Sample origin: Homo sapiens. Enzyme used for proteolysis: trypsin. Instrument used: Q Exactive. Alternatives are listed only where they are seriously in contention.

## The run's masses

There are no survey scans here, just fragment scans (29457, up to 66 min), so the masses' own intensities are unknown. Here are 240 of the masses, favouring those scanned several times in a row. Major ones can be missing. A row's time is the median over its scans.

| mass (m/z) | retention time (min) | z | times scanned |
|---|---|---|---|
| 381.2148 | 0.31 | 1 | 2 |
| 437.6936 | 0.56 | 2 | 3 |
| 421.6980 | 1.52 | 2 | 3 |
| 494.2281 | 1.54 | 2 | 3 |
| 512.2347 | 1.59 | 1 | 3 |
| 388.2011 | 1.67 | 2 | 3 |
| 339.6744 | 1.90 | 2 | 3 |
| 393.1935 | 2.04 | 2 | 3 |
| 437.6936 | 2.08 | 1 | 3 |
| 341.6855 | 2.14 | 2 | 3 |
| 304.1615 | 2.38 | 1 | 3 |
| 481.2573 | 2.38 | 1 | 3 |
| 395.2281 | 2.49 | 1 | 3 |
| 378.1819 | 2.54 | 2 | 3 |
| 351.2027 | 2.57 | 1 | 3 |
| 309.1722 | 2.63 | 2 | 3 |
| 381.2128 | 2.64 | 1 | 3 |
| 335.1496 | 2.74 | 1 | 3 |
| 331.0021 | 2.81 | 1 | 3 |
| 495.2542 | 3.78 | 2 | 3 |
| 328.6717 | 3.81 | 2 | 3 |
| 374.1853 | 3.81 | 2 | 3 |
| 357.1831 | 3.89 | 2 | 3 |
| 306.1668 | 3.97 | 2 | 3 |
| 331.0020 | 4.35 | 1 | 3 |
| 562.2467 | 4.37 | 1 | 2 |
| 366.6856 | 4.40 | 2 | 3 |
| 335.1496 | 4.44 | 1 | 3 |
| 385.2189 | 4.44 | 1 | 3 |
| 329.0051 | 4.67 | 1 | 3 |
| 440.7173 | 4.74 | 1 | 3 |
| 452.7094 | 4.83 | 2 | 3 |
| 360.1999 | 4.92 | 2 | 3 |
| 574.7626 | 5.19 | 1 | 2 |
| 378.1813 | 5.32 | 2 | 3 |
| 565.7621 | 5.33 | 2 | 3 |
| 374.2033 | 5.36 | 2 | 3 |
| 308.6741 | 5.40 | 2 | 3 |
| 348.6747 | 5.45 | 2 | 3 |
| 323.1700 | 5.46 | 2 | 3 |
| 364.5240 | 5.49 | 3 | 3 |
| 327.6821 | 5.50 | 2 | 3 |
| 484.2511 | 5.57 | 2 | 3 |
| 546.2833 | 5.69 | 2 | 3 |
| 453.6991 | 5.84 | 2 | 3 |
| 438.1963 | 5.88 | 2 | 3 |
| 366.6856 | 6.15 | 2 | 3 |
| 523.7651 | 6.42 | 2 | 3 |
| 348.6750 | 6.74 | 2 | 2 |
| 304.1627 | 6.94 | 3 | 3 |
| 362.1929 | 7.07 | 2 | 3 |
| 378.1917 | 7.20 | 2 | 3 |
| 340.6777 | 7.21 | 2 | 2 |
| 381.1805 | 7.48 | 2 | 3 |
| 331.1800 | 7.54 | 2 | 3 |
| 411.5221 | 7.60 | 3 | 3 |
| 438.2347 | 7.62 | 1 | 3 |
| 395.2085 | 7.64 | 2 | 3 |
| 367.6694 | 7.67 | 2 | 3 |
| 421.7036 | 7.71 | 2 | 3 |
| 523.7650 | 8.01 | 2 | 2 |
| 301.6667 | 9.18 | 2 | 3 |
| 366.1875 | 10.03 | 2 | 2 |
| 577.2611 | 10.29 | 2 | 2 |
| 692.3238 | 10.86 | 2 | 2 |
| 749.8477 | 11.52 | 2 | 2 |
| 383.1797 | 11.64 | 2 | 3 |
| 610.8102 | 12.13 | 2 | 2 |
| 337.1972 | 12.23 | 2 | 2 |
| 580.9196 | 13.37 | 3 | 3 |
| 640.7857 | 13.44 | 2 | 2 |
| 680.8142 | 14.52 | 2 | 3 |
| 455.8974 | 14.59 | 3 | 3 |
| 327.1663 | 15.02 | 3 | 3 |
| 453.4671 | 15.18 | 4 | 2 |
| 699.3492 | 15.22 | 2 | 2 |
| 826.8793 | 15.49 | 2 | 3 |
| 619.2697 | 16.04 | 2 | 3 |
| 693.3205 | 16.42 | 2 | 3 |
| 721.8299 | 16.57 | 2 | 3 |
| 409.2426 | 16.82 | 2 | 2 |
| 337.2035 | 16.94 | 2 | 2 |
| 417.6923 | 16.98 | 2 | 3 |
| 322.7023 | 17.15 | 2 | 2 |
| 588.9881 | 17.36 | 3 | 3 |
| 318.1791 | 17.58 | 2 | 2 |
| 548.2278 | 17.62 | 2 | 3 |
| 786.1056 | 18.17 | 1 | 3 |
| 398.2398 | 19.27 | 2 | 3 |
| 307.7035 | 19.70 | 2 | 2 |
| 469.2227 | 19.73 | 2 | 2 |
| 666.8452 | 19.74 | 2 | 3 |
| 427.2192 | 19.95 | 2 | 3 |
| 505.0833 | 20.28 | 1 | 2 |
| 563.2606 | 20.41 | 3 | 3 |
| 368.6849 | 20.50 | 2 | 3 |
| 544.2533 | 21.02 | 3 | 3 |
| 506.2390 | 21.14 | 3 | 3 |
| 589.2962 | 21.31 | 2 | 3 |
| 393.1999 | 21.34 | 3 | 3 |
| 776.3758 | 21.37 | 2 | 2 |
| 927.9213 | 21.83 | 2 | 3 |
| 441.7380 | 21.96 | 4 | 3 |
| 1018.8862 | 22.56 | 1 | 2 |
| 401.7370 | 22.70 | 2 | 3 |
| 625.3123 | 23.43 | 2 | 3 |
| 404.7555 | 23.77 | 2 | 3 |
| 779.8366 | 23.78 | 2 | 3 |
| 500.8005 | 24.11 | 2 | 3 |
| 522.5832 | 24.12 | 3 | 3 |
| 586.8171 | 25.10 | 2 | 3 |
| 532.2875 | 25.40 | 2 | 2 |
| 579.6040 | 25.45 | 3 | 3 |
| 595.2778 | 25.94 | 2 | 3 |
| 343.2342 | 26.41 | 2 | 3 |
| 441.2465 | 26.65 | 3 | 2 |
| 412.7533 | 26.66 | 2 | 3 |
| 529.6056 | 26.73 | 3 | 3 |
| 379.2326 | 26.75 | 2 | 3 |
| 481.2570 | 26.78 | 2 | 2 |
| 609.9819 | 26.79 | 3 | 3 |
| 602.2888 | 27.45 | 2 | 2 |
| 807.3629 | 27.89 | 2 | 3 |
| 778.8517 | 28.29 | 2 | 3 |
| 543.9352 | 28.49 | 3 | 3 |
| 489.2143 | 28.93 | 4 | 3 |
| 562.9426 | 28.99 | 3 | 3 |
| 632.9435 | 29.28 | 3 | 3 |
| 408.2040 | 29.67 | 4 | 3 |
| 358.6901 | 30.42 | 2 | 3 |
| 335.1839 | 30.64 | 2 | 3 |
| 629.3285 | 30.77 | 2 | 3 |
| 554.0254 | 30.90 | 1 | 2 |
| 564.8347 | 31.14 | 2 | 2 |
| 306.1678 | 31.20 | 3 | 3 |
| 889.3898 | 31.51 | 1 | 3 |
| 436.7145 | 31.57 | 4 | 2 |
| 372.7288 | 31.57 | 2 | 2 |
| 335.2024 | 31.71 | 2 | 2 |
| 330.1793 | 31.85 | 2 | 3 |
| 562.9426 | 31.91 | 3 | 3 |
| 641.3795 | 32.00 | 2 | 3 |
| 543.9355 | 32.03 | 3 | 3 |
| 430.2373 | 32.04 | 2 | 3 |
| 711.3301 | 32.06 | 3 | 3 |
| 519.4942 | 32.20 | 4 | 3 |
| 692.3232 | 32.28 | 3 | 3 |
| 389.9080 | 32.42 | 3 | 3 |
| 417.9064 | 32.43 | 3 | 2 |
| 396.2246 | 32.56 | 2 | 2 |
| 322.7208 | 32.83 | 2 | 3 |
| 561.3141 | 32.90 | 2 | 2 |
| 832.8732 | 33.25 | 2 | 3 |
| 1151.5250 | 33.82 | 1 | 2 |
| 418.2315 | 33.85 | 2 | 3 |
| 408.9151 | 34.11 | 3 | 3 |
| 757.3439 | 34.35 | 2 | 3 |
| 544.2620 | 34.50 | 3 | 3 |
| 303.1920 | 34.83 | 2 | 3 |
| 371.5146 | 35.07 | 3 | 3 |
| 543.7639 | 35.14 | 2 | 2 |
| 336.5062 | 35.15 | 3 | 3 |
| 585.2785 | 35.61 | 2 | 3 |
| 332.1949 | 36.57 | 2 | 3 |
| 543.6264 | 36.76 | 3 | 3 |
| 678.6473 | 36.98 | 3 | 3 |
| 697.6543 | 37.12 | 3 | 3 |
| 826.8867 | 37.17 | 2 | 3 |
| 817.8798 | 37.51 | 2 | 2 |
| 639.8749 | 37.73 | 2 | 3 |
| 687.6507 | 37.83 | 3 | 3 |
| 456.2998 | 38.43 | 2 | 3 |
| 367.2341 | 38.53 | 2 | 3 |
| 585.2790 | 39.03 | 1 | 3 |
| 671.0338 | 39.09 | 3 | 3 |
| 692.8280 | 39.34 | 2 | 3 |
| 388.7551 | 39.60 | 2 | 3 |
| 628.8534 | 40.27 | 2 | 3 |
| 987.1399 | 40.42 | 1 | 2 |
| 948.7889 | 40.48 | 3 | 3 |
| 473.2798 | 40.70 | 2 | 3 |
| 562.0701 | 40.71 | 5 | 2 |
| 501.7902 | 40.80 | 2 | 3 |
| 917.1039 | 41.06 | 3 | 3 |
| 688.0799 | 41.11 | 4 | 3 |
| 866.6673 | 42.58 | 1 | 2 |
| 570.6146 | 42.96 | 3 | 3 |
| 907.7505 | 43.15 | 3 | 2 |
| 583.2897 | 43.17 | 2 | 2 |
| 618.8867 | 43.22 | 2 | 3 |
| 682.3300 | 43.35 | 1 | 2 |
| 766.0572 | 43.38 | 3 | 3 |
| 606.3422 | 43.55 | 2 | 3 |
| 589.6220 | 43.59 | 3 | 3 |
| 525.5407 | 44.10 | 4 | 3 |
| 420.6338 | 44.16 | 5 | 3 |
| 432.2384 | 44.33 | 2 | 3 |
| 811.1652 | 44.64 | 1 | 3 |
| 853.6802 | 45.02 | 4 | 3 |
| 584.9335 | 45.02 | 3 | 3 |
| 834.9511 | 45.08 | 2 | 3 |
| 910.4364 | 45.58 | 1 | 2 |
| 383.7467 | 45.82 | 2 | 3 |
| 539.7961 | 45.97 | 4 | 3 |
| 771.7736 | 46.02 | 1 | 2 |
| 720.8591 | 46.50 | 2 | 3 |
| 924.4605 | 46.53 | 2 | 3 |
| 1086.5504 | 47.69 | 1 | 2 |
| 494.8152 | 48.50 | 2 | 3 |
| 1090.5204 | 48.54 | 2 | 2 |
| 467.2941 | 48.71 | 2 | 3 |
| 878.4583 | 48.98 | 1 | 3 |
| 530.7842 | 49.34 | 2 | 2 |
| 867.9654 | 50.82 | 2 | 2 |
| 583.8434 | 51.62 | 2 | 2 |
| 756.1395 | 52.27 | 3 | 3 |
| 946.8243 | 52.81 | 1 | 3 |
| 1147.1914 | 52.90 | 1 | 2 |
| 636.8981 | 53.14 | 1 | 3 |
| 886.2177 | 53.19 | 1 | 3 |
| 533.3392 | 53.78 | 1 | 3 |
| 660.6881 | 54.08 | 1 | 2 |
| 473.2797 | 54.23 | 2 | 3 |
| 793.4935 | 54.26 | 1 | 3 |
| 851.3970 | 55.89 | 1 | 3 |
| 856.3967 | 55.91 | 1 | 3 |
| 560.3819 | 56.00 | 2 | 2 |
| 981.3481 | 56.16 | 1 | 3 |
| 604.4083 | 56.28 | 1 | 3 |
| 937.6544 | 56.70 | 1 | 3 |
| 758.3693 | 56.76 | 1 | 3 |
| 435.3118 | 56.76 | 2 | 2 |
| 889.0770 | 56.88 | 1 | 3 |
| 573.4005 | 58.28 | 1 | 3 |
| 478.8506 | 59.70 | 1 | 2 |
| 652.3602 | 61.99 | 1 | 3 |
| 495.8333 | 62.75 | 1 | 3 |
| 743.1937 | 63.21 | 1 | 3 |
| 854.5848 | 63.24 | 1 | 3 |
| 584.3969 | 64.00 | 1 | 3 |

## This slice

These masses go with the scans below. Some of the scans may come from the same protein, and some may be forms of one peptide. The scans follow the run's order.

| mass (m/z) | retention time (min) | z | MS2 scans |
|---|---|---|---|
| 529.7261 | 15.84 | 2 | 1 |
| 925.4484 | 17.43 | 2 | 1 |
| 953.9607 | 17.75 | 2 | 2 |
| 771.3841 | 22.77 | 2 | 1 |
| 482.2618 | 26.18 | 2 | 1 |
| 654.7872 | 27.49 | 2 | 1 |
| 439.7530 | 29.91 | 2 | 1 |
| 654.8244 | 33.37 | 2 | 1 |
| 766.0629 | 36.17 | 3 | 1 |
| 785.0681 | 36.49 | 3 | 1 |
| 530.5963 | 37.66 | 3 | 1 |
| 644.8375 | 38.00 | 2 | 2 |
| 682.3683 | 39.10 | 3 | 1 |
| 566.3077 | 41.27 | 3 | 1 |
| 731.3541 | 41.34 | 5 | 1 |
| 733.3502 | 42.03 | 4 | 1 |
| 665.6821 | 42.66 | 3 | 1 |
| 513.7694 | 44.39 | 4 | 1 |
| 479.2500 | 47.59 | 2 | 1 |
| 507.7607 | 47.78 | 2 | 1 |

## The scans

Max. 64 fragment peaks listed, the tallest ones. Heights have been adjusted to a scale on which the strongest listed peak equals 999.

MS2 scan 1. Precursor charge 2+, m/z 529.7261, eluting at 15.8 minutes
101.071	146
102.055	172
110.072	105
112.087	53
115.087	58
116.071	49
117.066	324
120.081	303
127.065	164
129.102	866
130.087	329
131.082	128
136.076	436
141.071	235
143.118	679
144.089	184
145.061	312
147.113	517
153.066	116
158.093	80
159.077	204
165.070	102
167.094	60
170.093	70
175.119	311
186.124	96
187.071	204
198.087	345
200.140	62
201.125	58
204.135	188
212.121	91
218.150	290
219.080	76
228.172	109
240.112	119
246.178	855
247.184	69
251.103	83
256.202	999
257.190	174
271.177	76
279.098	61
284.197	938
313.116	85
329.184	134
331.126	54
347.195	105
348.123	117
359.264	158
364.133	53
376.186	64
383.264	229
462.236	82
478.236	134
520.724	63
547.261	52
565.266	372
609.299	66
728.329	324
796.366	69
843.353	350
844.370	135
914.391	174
Putative IDs:
#1 GSADYSMEAK (prob. 99%)
From: Transducin-like enhancer protein 3 (TLE3, Q04726)
Peak annotations: y1 +K 147.113; y2 +A 218.150; y3 +E 347.195; y4 +M 478.236; y5 +S 565.266; y6 +Y 728.329; y7 +D 843.353; y8 +A 914.391; b2 +GS 145.061; b4 +AD 331.126; y1-H2O 129.102; y1-NH3 130.087; y2-H2O 200.140; y2-NH3 201.125; y3-H2O 329.184; b3-H2O 198.087; b4-H2O 313.116; a2 117.066; precursor-H2O 2+ 520.724; int SME 348.123; E immonium 102.055; Y immonium 136.076

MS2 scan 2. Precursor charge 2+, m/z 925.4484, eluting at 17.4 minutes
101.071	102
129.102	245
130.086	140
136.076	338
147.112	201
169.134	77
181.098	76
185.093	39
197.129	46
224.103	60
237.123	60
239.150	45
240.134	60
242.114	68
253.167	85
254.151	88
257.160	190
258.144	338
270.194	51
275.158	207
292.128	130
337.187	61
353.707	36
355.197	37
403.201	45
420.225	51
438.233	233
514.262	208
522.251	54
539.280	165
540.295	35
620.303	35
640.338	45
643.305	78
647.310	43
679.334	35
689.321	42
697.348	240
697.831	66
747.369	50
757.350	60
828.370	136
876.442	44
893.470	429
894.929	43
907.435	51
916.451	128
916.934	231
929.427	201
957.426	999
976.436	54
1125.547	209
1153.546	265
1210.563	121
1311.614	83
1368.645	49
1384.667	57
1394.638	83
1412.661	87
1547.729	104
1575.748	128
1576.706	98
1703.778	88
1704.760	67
Putative IDs:
#1 LREDENAEPVGTTYQK (prob. 99%)
From: Drebrin (DBN1, Q16643)
Peak annotations: y1 +K 147.112; y3 +YQ 438.233; y4 +T 539.280; y5 +T 640.338; y6 +G 697.348; y8 +PV 893.470; b2 +LR 270.194; b4 +ED 514.262; b5 +E 643.305; b6 +N 757.350; b7 +A 828.370; b8 +E 957.426; b10 +PV 1153.546; b11 +G 1210.563; b12 +T 1311.614; b13 +T 1412.661; b14 +Y 1575.748; b15 +Q 1703.778; y1-H2O 129.102; y1-NH3 130.086; y2-H2O 257.160; y2-NH3 258.144; y3-H2O 420.225; y4-NH3 522.251; y6-H2O 679.334; y8-NH3 876.442; b2-NH3 253.167; b12-H2O 2+ 647.310; b13-H2O 1394.638; b13-H2O 2+ 697.831; a8 929.427; a10 1125.547; a13 1384.667; a14 1547.729; precursor-H2O 2+ 916.451; precursor-NH3 2+ 916.934; int PV-CO 169.134; int PV 197.129; int PVG 254.151; int YQ 292.128; int PVGT 355.197; Q immonium 101.071; Y immonium 136.076

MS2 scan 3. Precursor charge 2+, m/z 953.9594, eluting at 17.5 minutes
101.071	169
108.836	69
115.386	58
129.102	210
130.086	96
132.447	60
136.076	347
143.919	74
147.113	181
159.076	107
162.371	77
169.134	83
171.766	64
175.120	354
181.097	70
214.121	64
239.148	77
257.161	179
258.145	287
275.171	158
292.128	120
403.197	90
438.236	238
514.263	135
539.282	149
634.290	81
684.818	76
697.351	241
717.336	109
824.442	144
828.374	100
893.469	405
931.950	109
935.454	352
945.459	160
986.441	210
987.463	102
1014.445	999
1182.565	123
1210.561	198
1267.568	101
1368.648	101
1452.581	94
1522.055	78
Relative to scan 2, the neutral mass is about 57.02 Da heavier. The peaks in common include that scan's b4, b7, y1, y3, y4, y6 and y8. Shifted by that mass: scan 2's b8 to 1014.445, b10 to 1210.561, b11 to 1267.568, b12 to 1368.648.
Putative IDs:
#1 LREDENAE(+57.02)PVGTTYQK (prob. 70%)
From: Drebrin (DBN1, Q16643), if the peptide is right
Peak annotations: y1 +K 147.113; y2 +Q 275.171; y3 +Y 438.236; y4 +T 539.282; y6 +GT 697.351; y8 +PV 893.469; b4 514.263; b7 +ENA 828.374; b8 +E(+57.02) 1014.445; b10 +PV 1210.561; b11 +G 1267.568; b11 2+ 634.290; b12 +T 1368.648; b12 2+ 684.818; y1-H2O 129.102; y1-NH3 130.086; y2-H2O 257.161; y2-NH3 258.145; a10 1182.565; precursor-NH3 2+ 945.459; int GT 159.076; int YQ 292.128; Q immonium 101.071; Y immonium 136.076

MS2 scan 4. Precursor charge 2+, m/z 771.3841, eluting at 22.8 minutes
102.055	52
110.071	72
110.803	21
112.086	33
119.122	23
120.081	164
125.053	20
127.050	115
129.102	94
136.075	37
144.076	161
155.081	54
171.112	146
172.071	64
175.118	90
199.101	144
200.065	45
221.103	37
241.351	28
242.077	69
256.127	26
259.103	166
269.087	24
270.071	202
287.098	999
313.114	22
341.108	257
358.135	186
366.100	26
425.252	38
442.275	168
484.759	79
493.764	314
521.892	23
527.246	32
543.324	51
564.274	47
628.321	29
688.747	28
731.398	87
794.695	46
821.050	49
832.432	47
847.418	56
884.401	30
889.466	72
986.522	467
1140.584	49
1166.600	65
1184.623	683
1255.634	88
Putative IDs:
#1 (+57.02)-NDAPTPGTSTTPGLR (prob. 80%)
From: Transducin-like enhancer protein 3 (TLE3, Q04726), if the peptide is right
Peak annotations: y1 +R 175.118; y4 +PGL 442.275; y5 +T 543.324; y7 +ST 731.398; y9 +GT 889.466; y10 +P 986.522; y10 2+ 493.764; y12 +PT 1184.623; b1 +(+57.02)-N 172.071; b2 +D 287.098; b3 +A 358.135; y4-NH3 425.252; y10-H2O 2+ 484.759; y12-H2O 1166.600; b2-H2O 269.087; b2-NH3 270.071; b3-NH3 341.108; a1 144.076; a2 259.103; int PG 155.081; int GL 171.112; int TPG 256.127; R-NH3 immonium 112.086

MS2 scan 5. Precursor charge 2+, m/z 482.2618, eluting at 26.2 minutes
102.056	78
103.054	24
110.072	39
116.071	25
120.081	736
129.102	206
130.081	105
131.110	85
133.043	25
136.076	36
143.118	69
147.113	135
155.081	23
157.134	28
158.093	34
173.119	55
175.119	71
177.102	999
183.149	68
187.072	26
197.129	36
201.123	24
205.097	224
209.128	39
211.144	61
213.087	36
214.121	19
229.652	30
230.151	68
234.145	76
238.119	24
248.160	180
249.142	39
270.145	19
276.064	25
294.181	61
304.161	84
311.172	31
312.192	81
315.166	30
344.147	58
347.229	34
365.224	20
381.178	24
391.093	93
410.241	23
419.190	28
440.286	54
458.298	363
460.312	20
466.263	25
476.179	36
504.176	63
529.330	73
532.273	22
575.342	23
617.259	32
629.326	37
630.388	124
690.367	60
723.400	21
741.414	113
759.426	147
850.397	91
Putative IDs:
#1 GFETAPLTK (prob. 99%)
From: Rho guanine nucleotide exchange factor 6 (ARHGEF6, Q15052)
Peak annotations: y1 +K 147.113; y2 +T 248.160; y4 +PL 458.298; y4 2+ 229.652; y5 +A 529.330; y6 +T 630.388; y7 +E 759.426; b2 +GF 205.097; y1-H2O 129.102; y2-H2O 230.151; y4-H2O 440.286; y7-H2O 741.414; a2 177.102; int PL-CO 183.149; int PL 211.144; int TAP 270.145; int PLT-H2O 294.181; int PLT 312.192; E immonium 102.056; F immonium 120.081

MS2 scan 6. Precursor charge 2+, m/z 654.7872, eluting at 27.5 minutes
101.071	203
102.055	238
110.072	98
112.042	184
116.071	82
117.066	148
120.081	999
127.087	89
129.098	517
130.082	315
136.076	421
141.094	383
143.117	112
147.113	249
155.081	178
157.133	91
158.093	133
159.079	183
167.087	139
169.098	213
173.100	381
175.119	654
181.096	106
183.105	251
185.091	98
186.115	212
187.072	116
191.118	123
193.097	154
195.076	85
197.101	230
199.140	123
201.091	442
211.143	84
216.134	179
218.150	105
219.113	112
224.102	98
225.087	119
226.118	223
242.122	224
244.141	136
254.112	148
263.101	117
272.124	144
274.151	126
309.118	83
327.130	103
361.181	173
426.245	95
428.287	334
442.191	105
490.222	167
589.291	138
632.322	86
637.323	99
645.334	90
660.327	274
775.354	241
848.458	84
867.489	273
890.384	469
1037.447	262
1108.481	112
Putative IDs:
#1 EAAFDDAVEE(+57.02)R (prob. 70%)
From: Histone-binding protein RBBP4 (RBBP4, Q09028), if the peptide is right
Peak annotations: y1 +R 175.119; y2 +E(+57.02) 361.181; y3 +E 490.222; y4 +V 589.291; y5 +A 660.327; y6 +D 775.354; y7 +D 890.384; y8 +F 1037.447; y9 +A 1108.481; b3 +EAA 272.124; y1-NH3 158.093; b3-H2O 254.112; a1 102.055; F immonium 120.081

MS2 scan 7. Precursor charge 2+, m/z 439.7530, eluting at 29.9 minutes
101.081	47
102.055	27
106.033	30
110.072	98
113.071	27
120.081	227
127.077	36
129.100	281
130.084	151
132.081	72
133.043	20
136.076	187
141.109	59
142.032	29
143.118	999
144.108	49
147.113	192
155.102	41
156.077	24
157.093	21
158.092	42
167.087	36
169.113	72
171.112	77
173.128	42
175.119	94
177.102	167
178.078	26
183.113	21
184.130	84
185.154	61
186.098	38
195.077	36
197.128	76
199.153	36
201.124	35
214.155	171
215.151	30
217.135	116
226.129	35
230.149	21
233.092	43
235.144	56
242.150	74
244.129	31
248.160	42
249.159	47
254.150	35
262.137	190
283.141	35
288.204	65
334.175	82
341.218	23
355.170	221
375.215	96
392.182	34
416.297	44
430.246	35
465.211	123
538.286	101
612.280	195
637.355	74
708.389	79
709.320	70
Putative IDs:
#1 (+57.02)-LAVYIDK (prob. 90%)
From: Lamin-B1 (LMNB1, P20700)
Peak annotations: y1 +K 147.113; y2 +D 262.137; y4 +YI 538.286; y5 +V 637.355; y6 +A 708.389; b1 +(+57.02)-L 171.112; b2 +A 242.150; b3 +V 341.218; y1-NH3 130.084; y2-H2O 244.129; a1 143.118; a2 214.155; int AVY 334.175; int YID 392.182; Y immonium 136.076

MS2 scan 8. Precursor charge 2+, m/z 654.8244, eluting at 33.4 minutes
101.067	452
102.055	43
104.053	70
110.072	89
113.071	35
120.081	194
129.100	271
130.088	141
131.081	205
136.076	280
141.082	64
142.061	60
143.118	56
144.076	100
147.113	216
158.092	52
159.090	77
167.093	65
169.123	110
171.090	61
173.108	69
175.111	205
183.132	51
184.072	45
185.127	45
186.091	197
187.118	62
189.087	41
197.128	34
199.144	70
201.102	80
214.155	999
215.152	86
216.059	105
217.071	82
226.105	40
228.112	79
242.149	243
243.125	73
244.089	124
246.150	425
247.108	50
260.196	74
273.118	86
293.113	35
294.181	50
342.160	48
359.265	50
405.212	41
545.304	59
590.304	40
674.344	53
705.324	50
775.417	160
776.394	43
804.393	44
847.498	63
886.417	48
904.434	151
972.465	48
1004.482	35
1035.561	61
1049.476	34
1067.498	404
Putative IDs:
#1 (+57.02)-ALYETELADAR (prob. 35%)
From: Lamin-B1 (LMNB1, P20700), if the peptide is right
Peak annotations: y5 545.304; y6 +E 674.344; y8 +ET 904.434; y9 +Y 1067.498; b2 +(+57.02)-AL 242.149; b3 +Y 405.212; y1-NH3 158.092; y8-H2O 886.417; a2 214.155; E immonium 102.055; Y immonium 136.076

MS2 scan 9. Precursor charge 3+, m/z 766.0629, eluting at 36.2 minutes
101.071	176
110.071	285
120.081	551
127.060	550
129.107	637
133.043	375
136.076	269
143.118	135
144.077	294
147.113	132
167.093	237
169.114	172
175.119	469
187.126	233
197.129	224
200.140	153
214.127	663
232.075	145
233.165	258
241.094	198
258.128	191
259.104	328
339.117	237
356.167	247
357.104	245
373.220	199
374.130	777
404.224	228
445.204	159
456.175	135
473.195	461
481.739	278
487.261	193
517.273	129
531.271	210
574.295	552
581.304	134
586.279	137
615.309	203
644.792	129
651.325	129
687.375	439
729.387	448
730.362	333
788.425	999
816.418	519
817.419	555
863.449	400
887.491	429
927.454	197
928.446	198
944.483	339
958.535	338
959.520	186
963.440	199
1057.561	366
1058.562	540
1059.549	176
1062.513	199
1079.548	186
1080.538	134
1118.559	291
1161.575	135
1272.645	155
Putative IDs:
#1 QINTLSHGEVVC(+57.02)AVTISNPTR (prob. 99%)
From: Transducin-like enhancer protein 3 (TLE3, Q04726)
Peak annotations: y1 +R 175.119; y3 +PT 373.220; y4 +N 487.261; y5 +S 574.295; y6 +I 687.375; y7 +T 788.425; y8 +V 887.491; y9 +A 958.535; y10 +C(+57.02) 1118.559; b10 1079.548; b9-NH3 963.440; b9-H2O 2+ 481.739; b10-NH3 1062.513; b10-H2O 2+ 531.271; b11-NH3 1161.575; b11-NH3 2+ 581.304; a1 101.071; H immonium 110.071; C(cam) immonium 133.043

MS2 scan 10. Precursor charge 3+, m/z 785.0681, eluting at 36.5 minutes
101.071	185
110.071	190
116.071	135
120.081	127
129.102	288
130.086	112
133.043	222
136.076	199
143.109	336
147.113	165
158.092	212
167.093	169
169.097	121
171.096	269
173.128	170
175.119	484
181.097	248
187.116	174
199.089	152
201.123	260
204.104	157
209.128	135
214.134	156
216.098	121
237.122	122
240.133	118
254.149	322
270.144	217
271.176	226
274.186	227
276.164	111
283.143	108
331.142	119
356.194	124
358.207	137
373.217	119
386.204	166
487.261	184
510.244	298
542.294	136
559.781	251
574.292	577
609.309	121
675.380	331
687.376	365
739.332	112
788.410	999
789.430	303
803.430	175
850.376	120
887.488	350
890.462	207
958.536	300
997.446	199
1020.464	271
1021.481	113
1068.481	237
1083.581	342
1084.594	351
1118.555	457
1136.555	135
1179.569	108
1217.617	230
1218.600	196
Putative IDs:
#1 QINTLSH(+57.02)GEVVC(+57.02)AVTISNPTR (prob. 45%)
#2 (+57.02)-QINTLSHGEVVC(+57.02)AVTISNPTR (prob. 10%)
#3 QINTLSHGE(+57.02)VVC(+57.02)AVTISNPTR (prob. 10%)
Same sequence; the site is what is uncertain.
From: Transducin-like enhancer protein 3 (TLE3, Q04726), if the peptide is right
Peak annotations for the first candidate: y1 +R 175.119; y2 +T 276.164; y3 +P 373.217; y3 2+ 187.116; y4 +N 487.261; y5 +S 574.292; y6 +I 687.376; y7 +T 788.410; y8 +V 887.488; y9 +A 958.536; y10 +C(+57.02) 1118.555; y10 2+ 559.781; y11 +V 1217.617; y11 2+ 609.309; b3 +QIN 356.194; b10 1136.555; b16 2+ 890.462; y1-NH3 158.092; y7-NH3 2+ 386.204; b9-NH3 1020.464; b9-H2O 2+ 510.244; b11-NH3 1218.600; a1 101.071; int VC(+57.02)A 331.142; H immonium 110.071; C(cam) immonium 133.043

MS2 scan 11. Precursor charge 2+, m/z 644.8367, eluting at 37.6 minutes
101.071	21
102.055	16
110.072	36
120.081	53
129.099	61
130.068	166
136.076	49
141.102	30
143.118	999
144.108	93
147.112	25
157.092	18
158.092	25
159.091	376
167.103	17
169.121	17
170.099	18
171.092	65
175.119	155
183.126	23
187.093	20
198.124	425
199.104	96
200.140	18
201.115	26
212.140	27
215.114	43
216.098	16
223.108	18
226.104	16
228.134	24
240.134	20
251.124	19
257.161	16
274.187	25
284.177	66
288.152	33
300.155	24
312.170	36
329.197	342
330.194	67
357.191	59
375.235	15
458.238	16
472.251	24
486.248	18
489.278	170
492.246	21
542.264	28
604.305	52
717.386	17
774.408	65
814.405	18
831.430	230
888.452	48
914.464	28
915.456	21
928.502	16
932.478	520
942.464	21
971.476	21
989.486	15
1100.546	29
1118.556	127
Putative IDs: unknown

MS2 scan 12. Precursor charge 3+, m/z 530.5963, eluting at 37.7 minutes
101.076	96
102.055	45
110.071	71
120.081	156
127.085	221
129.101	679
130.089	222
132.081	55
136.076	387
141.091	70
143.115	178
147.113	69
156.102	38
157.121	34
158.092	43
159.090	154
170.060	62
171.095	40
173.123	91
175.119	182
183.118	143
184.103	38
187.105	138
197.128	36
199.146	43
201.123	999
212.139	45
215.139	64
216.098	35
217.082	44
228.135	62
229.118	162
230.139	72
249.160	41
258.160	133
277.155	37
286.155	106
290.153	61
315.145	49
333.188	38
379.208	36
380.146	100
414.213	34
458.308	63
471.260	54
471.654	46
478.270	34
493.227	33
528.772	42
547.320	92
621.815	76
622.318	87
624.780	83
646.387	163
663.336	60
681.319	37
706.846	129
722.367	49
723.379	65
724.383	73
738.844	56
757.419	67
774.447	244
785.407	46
Putative IDs:
#1 LSM(+15.99)WDRPDDLIGR (prob. 99%)
From: Transcription elongation regulator 1 (TCERG1, O14776)
Peak annotations: y1 +R 175.119; y4 +LIG 458.308; y7 +PDD 785.407; y8 2+ +R 471.260; y9 2+ +D 528.772; y10 2+ +W 621.815; y12 2+ +SM(+15.99) 738.844; b2 +LS 201.123; y1-NH3 158.092; y12-CH4SO 2+ 706.846; W immonium 159.090; y10 2+ 13C 622.318

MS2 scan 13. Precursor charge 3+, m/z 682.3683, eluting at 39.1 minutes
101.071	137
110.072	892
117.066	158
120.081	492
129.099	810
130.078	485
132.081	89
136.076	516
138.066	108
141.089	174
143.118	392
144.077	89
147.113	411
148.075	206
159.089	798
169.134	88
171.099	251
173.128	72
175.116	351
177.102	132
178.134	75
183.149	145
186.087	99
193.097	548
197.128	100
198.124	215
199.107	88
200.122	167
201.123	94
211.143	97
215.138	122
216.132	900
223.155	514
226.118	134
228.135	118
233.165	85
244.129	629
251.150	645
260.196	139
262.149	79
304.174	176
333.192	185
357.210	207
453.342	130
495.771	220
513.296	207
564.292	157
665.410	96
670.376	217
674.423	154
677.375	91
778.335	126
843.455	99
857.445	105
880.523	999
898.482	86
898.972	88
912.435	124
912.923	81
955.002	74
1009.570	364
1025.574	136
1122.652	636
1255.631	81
Putative IDs:
#1 HLAQNLIDDGPVRPSVWK (prob. 90%)
From: Transient receptor potential cation channel subfamily M member 7 (TRPM7, Q96QT4)
Peak annotations: y1 +K 147.113; y2 +W 333.192; y9 1025.574; y9 2+ 513.296; y11 +DD 1255.631; b2 +HL 251.150; b5 +AQN 564.292; b6 +L 677.375; b3-H2O 304.174; a2 223.155; Q immonium 101.071; H immonium 110.072; W immonium 159.089

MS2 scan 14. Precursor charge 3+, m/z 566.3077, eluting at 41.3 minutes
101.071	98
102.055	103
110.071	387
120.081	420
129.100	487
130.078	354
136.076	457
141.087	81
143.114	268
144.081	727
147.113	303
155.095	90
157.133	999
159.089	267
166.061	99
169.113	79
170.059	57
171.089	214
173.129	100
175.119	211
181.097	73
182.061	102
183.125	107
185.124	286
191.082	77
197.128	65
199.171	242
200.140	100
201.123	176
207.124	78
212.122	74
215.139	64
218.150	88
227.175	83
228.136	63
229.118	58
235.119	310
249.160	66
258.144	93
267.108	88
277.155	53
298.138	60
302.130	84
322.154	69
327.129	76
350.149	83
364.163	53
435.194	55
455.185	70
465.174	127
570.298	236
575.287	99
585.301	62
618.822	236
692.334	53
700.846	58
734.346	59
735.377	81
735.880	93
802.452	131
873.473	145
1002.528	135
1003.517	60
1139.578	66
Putative IDs:
#1 AILYPHEAPSWTLAK (prob. 99%)
From: Transient receptor potential cation channel subfamily M member 7 (TRPM7, Q96QT4)
Peak annotations: y1 +K 147.113; y2 +A 218.150; y7 802.452; y8 +A 873.473; y9 +E 1002.528; y10 +H 1139.578; y10 2+ 570.298; y11 2+ +P 618.822; y2-H2O 200.140; y2-NH3 201.123; a2 157.133; int EAP 298.138; int PHE 364.163; int PSWTL 585.301; E immonium 102.055; H immonium 110.071; Y immonium 136.076; W immonium 159.089

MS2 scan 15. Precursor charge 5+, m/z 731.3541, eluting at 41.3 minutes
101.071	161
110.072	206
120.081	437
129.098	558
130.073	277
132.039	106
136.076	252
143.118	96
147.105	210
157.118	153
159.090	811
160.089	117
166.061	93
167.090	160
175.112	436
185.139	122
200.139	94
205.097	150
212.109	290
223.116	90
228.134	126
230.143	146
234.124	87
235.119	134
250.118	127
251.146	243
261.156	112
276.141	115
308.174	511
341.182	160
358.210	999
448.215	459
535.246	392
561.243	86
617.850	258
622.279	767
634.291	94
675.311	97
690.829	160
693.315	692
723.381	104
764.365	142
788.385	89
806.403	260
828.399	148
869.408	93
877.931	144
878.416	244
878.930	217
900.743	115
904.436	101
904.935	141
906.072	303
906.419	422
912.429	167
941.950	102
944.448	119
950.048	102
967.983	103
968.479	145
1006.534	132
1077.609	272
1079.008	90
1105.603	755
Putative IDs:
#1 LH(+57.02)SFESHKDEIFQVQWSPHNETILASSGTDR (prob. 15%)
#2 LHSFESH(+57.02)KDEIFQVQWSPHNETILASSGTDR (prob. 10%)
#3 (+57.02)-LHSFESHKDEIFQVQWSPHNETILASSGTDR (prob. 5%)
Same sequence; the site is what is uncertain.
From: Histone-binding protein RBBP4 (RBBP4, Q09028), if the peptide is right
Peak annotations for the first candidate: y4 448.215; y5 +S 535.246; y6 +S 622.279; y7 +A 693.315; y8 +L 806.403; b2 +LH(+57.02) 308.174; b10 2+ 634.291; b11 2+ +I 690.829; b12 2+ +F 764.365; b13 2+ +Q 828.399; b14 2+ +V 877.931; b15 2+ +Q 941.950; b21 3+ 878.416; y7-H2O 675.311; y8-H2O 788.385; b14-NH3 2+ 869.408; Q immonium 101.071; H immonium 110.072; F immonium 120.081; W immonium 159.090

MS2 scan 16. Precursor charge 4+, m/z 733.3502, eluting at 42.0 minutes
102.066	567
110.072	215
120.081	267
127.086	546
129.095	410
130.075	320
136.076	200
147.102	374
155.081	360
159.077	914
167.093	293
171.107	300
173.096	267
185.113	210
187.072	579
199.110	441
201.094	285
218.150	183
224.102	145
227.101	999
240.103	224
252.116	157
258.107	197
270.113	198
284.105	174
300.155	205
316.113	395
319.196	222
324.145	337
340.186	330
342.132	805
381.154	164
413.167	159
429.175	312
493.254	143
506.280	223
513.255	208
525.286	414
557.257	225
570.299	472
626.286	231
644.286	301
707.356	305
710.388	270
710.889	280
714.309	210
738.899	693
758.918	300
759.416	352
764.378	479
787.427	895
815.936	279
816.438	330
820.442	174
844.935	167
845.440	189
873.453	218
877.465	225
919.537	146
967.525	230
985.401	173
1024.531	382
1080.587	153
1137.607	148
Putative IDs:
#1 IGEEQSPEDAEDGPPELLFIH(+57.02)GGHTAK (prob. 65%)
From: Histone-binding protein RBBP4 (RBBP4, Q09028), if the peptide is right
Peak annotations: y2 +AK 218.150; y3 +T 319.196; y6 +GGH 570.299; y7 +H(+57.02) 764.378; y8 +I 877.465; y9 +F 1024.531; y10 +L 1137.607; y13 2+ +PEL 738.899; y14 2+ +P 787.427; y14 3+ 525.286; y15 2+ +G 815.936; y16 2+ +D 873.453; b3 +IGE 300.155; b5 +EQ 557.257; b6 +S 644.286; b9 +PED 985.401; int GEE 316.113; int PEL 340.186; int PED 342.132; int PEDA 413.167; H immonium 110.072; F immonium 120.081; y15 2+ 13C 816.438

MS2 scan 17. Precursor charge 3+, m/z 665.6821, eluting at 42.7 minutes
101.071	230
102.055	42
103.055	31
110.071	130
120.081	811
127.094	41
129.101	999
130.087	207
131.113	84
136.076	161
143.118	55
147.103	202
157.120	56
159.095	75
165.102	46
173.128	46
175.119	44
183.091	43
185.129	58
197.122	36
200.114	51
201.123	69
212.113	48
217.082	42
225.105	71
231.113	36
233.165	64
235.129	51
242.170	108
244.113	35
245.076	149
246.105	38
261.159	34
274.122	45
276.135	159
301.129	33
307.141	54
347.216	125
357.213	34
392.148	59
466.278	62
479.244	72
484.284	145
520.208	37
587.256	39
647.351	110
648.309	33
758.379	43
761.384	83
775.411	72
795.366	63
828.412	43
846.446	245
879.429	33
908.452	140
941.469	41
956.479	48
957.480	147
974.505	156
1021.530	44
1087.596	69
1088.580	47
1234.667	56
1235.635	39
Putative IDs:
#1 IKDEFQFLQAQYHSLK (prob. 99%)
From: Transducin-like enhancer protein 3 (TLE3, Q04726)
Peak annotations: y4 484.284; y5 +Y 647.351; y6 +Q 775.411; y7 +A 846.446; y8 +Q 974.505; y9 +L 1087.596; y10 +F 1234.667; y15 2+ 941.469; b3 +IKD 357.213; b6 +EFQ 761.384; b7 +F 908.452; b8 +L 1021.530; y1-H2O 129.101; y1-NH3 130.087; y4-H2O 466.278; y6-NH3 758.379; y8-NH3 957.480; y8-NH3 2+ 479.244; int SL-CO 173.128; int SL 201.123; int DE-CO 217.082; int FL-CO 233.165; int DE 245.076; int FL 261.159; int FQ 276.135; int YH 301.129; int DEF 392.148; Q immonium 101.071; E immonium 102.055; H immonium 110.071; F immonium 120.081; Y immonium 136.076

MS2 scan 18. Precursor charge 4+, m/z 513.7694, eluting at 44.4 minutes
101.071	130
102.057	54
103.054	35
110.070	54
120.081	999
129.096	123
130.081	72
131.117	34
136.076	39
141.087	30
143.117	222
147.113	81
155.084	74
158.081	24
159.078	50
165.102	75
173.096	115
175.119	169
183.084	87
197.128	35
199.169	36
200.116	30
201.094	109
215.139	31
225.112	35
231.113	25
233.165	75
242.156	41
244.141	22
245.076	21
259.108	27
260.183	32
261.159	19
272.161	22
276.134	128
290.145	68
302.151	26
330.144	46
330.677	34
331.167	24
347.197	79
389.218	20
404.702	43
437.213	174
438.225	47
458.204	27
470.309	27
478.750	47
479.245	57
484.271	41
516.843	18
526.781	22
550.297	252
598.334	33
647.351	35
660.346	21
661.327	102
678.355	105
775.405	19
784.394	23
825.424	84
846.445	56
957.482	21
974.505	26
Putative IDs:
#1 (+57.02)-IKDEFQFLQAQYHSLK (prob. 35%)
From: Transducin-like enhancer protein 3 (TLE3, Q04726), if the peptide is right
Peak annotations: y1 +K 147.113; y5 647.351; y6 +Q 775.405; y7 +A 846.445; y8 +Q 974.505; y8-NH3 957.482; y8-H2O 2+ 478.750; y8-NH3 2+ 479.245; a1 143.117; int QFL 389.218; Q immonium 101.071; H immonium 110.070; F immonium 120.081; Y immonium 136.076

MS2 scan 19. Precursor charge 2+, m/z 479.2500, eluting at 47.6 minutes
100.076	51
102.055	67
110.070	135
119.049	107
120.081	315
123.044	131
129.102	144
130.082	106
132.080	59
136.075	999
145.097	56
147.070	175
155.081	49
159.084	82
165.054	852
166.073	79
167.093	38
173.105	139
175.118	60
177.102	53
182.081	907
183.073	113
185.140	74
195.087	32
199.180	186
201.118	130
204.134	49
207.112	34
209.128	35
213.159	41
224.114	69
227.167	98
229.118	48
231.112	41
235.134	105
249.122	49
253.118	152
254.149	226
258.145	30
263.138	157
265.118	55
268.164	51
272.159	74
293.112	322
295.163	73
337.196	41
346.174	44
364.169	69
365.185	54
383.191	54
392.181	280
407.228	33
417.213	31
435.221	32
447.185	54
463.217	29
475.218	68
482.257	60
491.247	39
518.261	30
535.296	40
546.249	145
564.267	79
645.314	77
Putative IDs:
#1 ATVYEVIY (prob. 95%)
From: Transducin-like enhancer protein 3 (TLE3, Q04726) (or a close relative)
Peak annotations: y1 +Y 182.081; y2 +I 295.163; b3 +ATV 272.159; b4 +Y 435.221; b5 +E 564.267; b2-H2O 155.081; b3-H2O 254.149; b4-H2O 417.213; b5-H2O 546.249; a2 145.097; a4 407.228; int VYE 392.181; int VYEV 491.247; E immonium 102.055; Y immonium 136.075

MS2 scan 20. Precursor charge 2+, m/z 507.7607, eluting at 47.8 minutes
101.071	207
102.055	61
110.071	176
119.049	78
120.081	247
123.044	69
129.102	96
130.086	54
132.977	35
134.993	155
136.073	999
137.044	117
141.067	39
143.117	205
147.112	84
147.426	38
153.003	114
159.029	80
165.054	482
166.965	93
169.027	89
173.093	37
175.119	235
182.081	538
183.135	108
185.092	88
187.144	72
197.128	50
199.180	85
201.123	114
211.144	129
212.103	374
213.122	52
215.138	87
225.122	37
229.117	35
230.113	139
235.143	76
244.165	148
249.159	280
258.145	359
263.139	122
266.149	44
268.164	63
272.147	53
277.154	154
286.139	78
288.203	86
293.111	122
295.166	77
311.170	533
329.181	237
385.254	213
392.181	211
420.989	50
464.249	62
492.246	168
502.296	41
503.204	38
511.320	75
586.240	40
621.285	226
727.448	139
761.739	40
Against scan 19, the neutral mass is about 57.02 Da heavier. Recurring here: that scan's y1 and y2. Moved by the same mass: scan 19's b3 to 329.181, b4 to 492.246, b5 to 621.285.
Putative IDs:
#1 (+57.02)-ATVYEVIY (prob. 75%)
From: Transducin-like enhancer protein 3 (TLE3, Q04726) (or a close relative), if the peptide is right
Peak annotations: y1 +Y 182.081; y2 +I 295.166; b2 +(+57.02)-AT 230.113; b3 +V 329.181; b4 +Y 492.246; b5 +E 621.285; y2-H2O 277.154; b2-H2O 212.103; b3-H2O 311.170; a1 101.071; a4 464.249; int VYE 392.181; E immonium 102.055; Y immonium 136.073

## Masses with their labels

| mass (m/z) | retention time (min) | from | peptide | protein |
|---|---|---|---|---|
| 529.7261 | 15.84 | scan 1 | GSADYSMEAK | TLE3 |
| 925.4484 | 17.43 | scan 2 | LREDENAEPVGTTYQK | DBN1 |
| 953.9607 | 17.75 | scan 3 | LREDENAE(+57.02)PVGTTYQK (uncertain) | DBN1, if the peptide is right |
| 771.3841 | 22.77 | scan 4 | (+57.02)-NDAPTPGTSTTPGLR (uncertain) | TLE3, if the peptide is right |
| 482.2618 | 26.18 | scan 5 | GFETAPLTK | ARHGEF6 |
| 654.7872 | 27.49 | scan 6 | EAAFDDAVEE(+57.02)R (uncertain) | RBBP4, if the peptide is right |
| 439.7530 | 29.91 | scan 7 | (+57.02)-LAVYIDK | LMNB1 |
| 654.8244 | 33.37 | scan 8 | (+57.02)-ALYETELADAR (only a guess) | LMNB1, if the peptide is right |
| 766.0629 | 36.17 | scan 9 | QINTLSHGEVVC(+57.02)AVTISNPTR | TLE3 |
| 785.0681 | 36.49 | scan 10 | QINTLSH(+57.02)GEVVC(+57.02)AVTISNPTR (only a guess) | TLE3, if the peptide is right |
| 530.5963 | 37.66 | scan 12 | LSM(+15.99)WDRPDDLIGR | TCERG1 |
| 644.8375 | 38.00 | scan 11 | unknown | - |
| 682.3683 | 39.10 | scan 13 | HLAQNLIDDGPVRPSVWK | TRPM7 |
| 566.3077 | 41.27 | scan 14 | AILYPHEAPSWTLAK | TRPM7 |
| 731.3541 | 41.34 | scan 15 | LH(+57.02)SFESHKDEIFQVQWSPHNETILASSGTDR (only a guess) | RBBP4, if the peptide is right |
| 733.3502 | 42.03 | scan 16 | IGEEQSPEDAEDGPPELLFIH(+57.02)GGHTAK (uncertain) | RBBP4, if the peptide is right |
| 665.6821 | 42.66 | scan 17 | IKDEFQFLQAQYHSLK | TLE3 |
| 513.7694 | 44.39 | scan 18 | (+57.02)-IKDEFQFLQAQYHSLK (only a guess) | TLE3, if the peptide is right |
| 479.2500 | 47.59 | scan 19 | ATVYEVIY | TLE3 (or a close relative) |
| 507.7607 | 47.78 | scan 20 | (+57.02)-ATVYEVIY (uncertain) | TLE3 (or a close relative), if the peptide is right |

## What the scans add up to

- Scans 1, 9, 17 and 19: 4 peptides of Transducin-like enhancer protein 3 (TLE3, Q04726). These scans cover residues 29-44, 216-225, 479-499 and 765-772 of its 772 residues. 1 of the peptides could also come from a close relative. Scans 4, 10, 18 and 20 may belong here too.
- Scans 13 and 14: 2 peptides of Transient receptor potential cation channel subfamily M member 7 (TRPM7, Q96QT4). These scans cover residues 1020-1034 and 1273-1290 of its 1865 residues.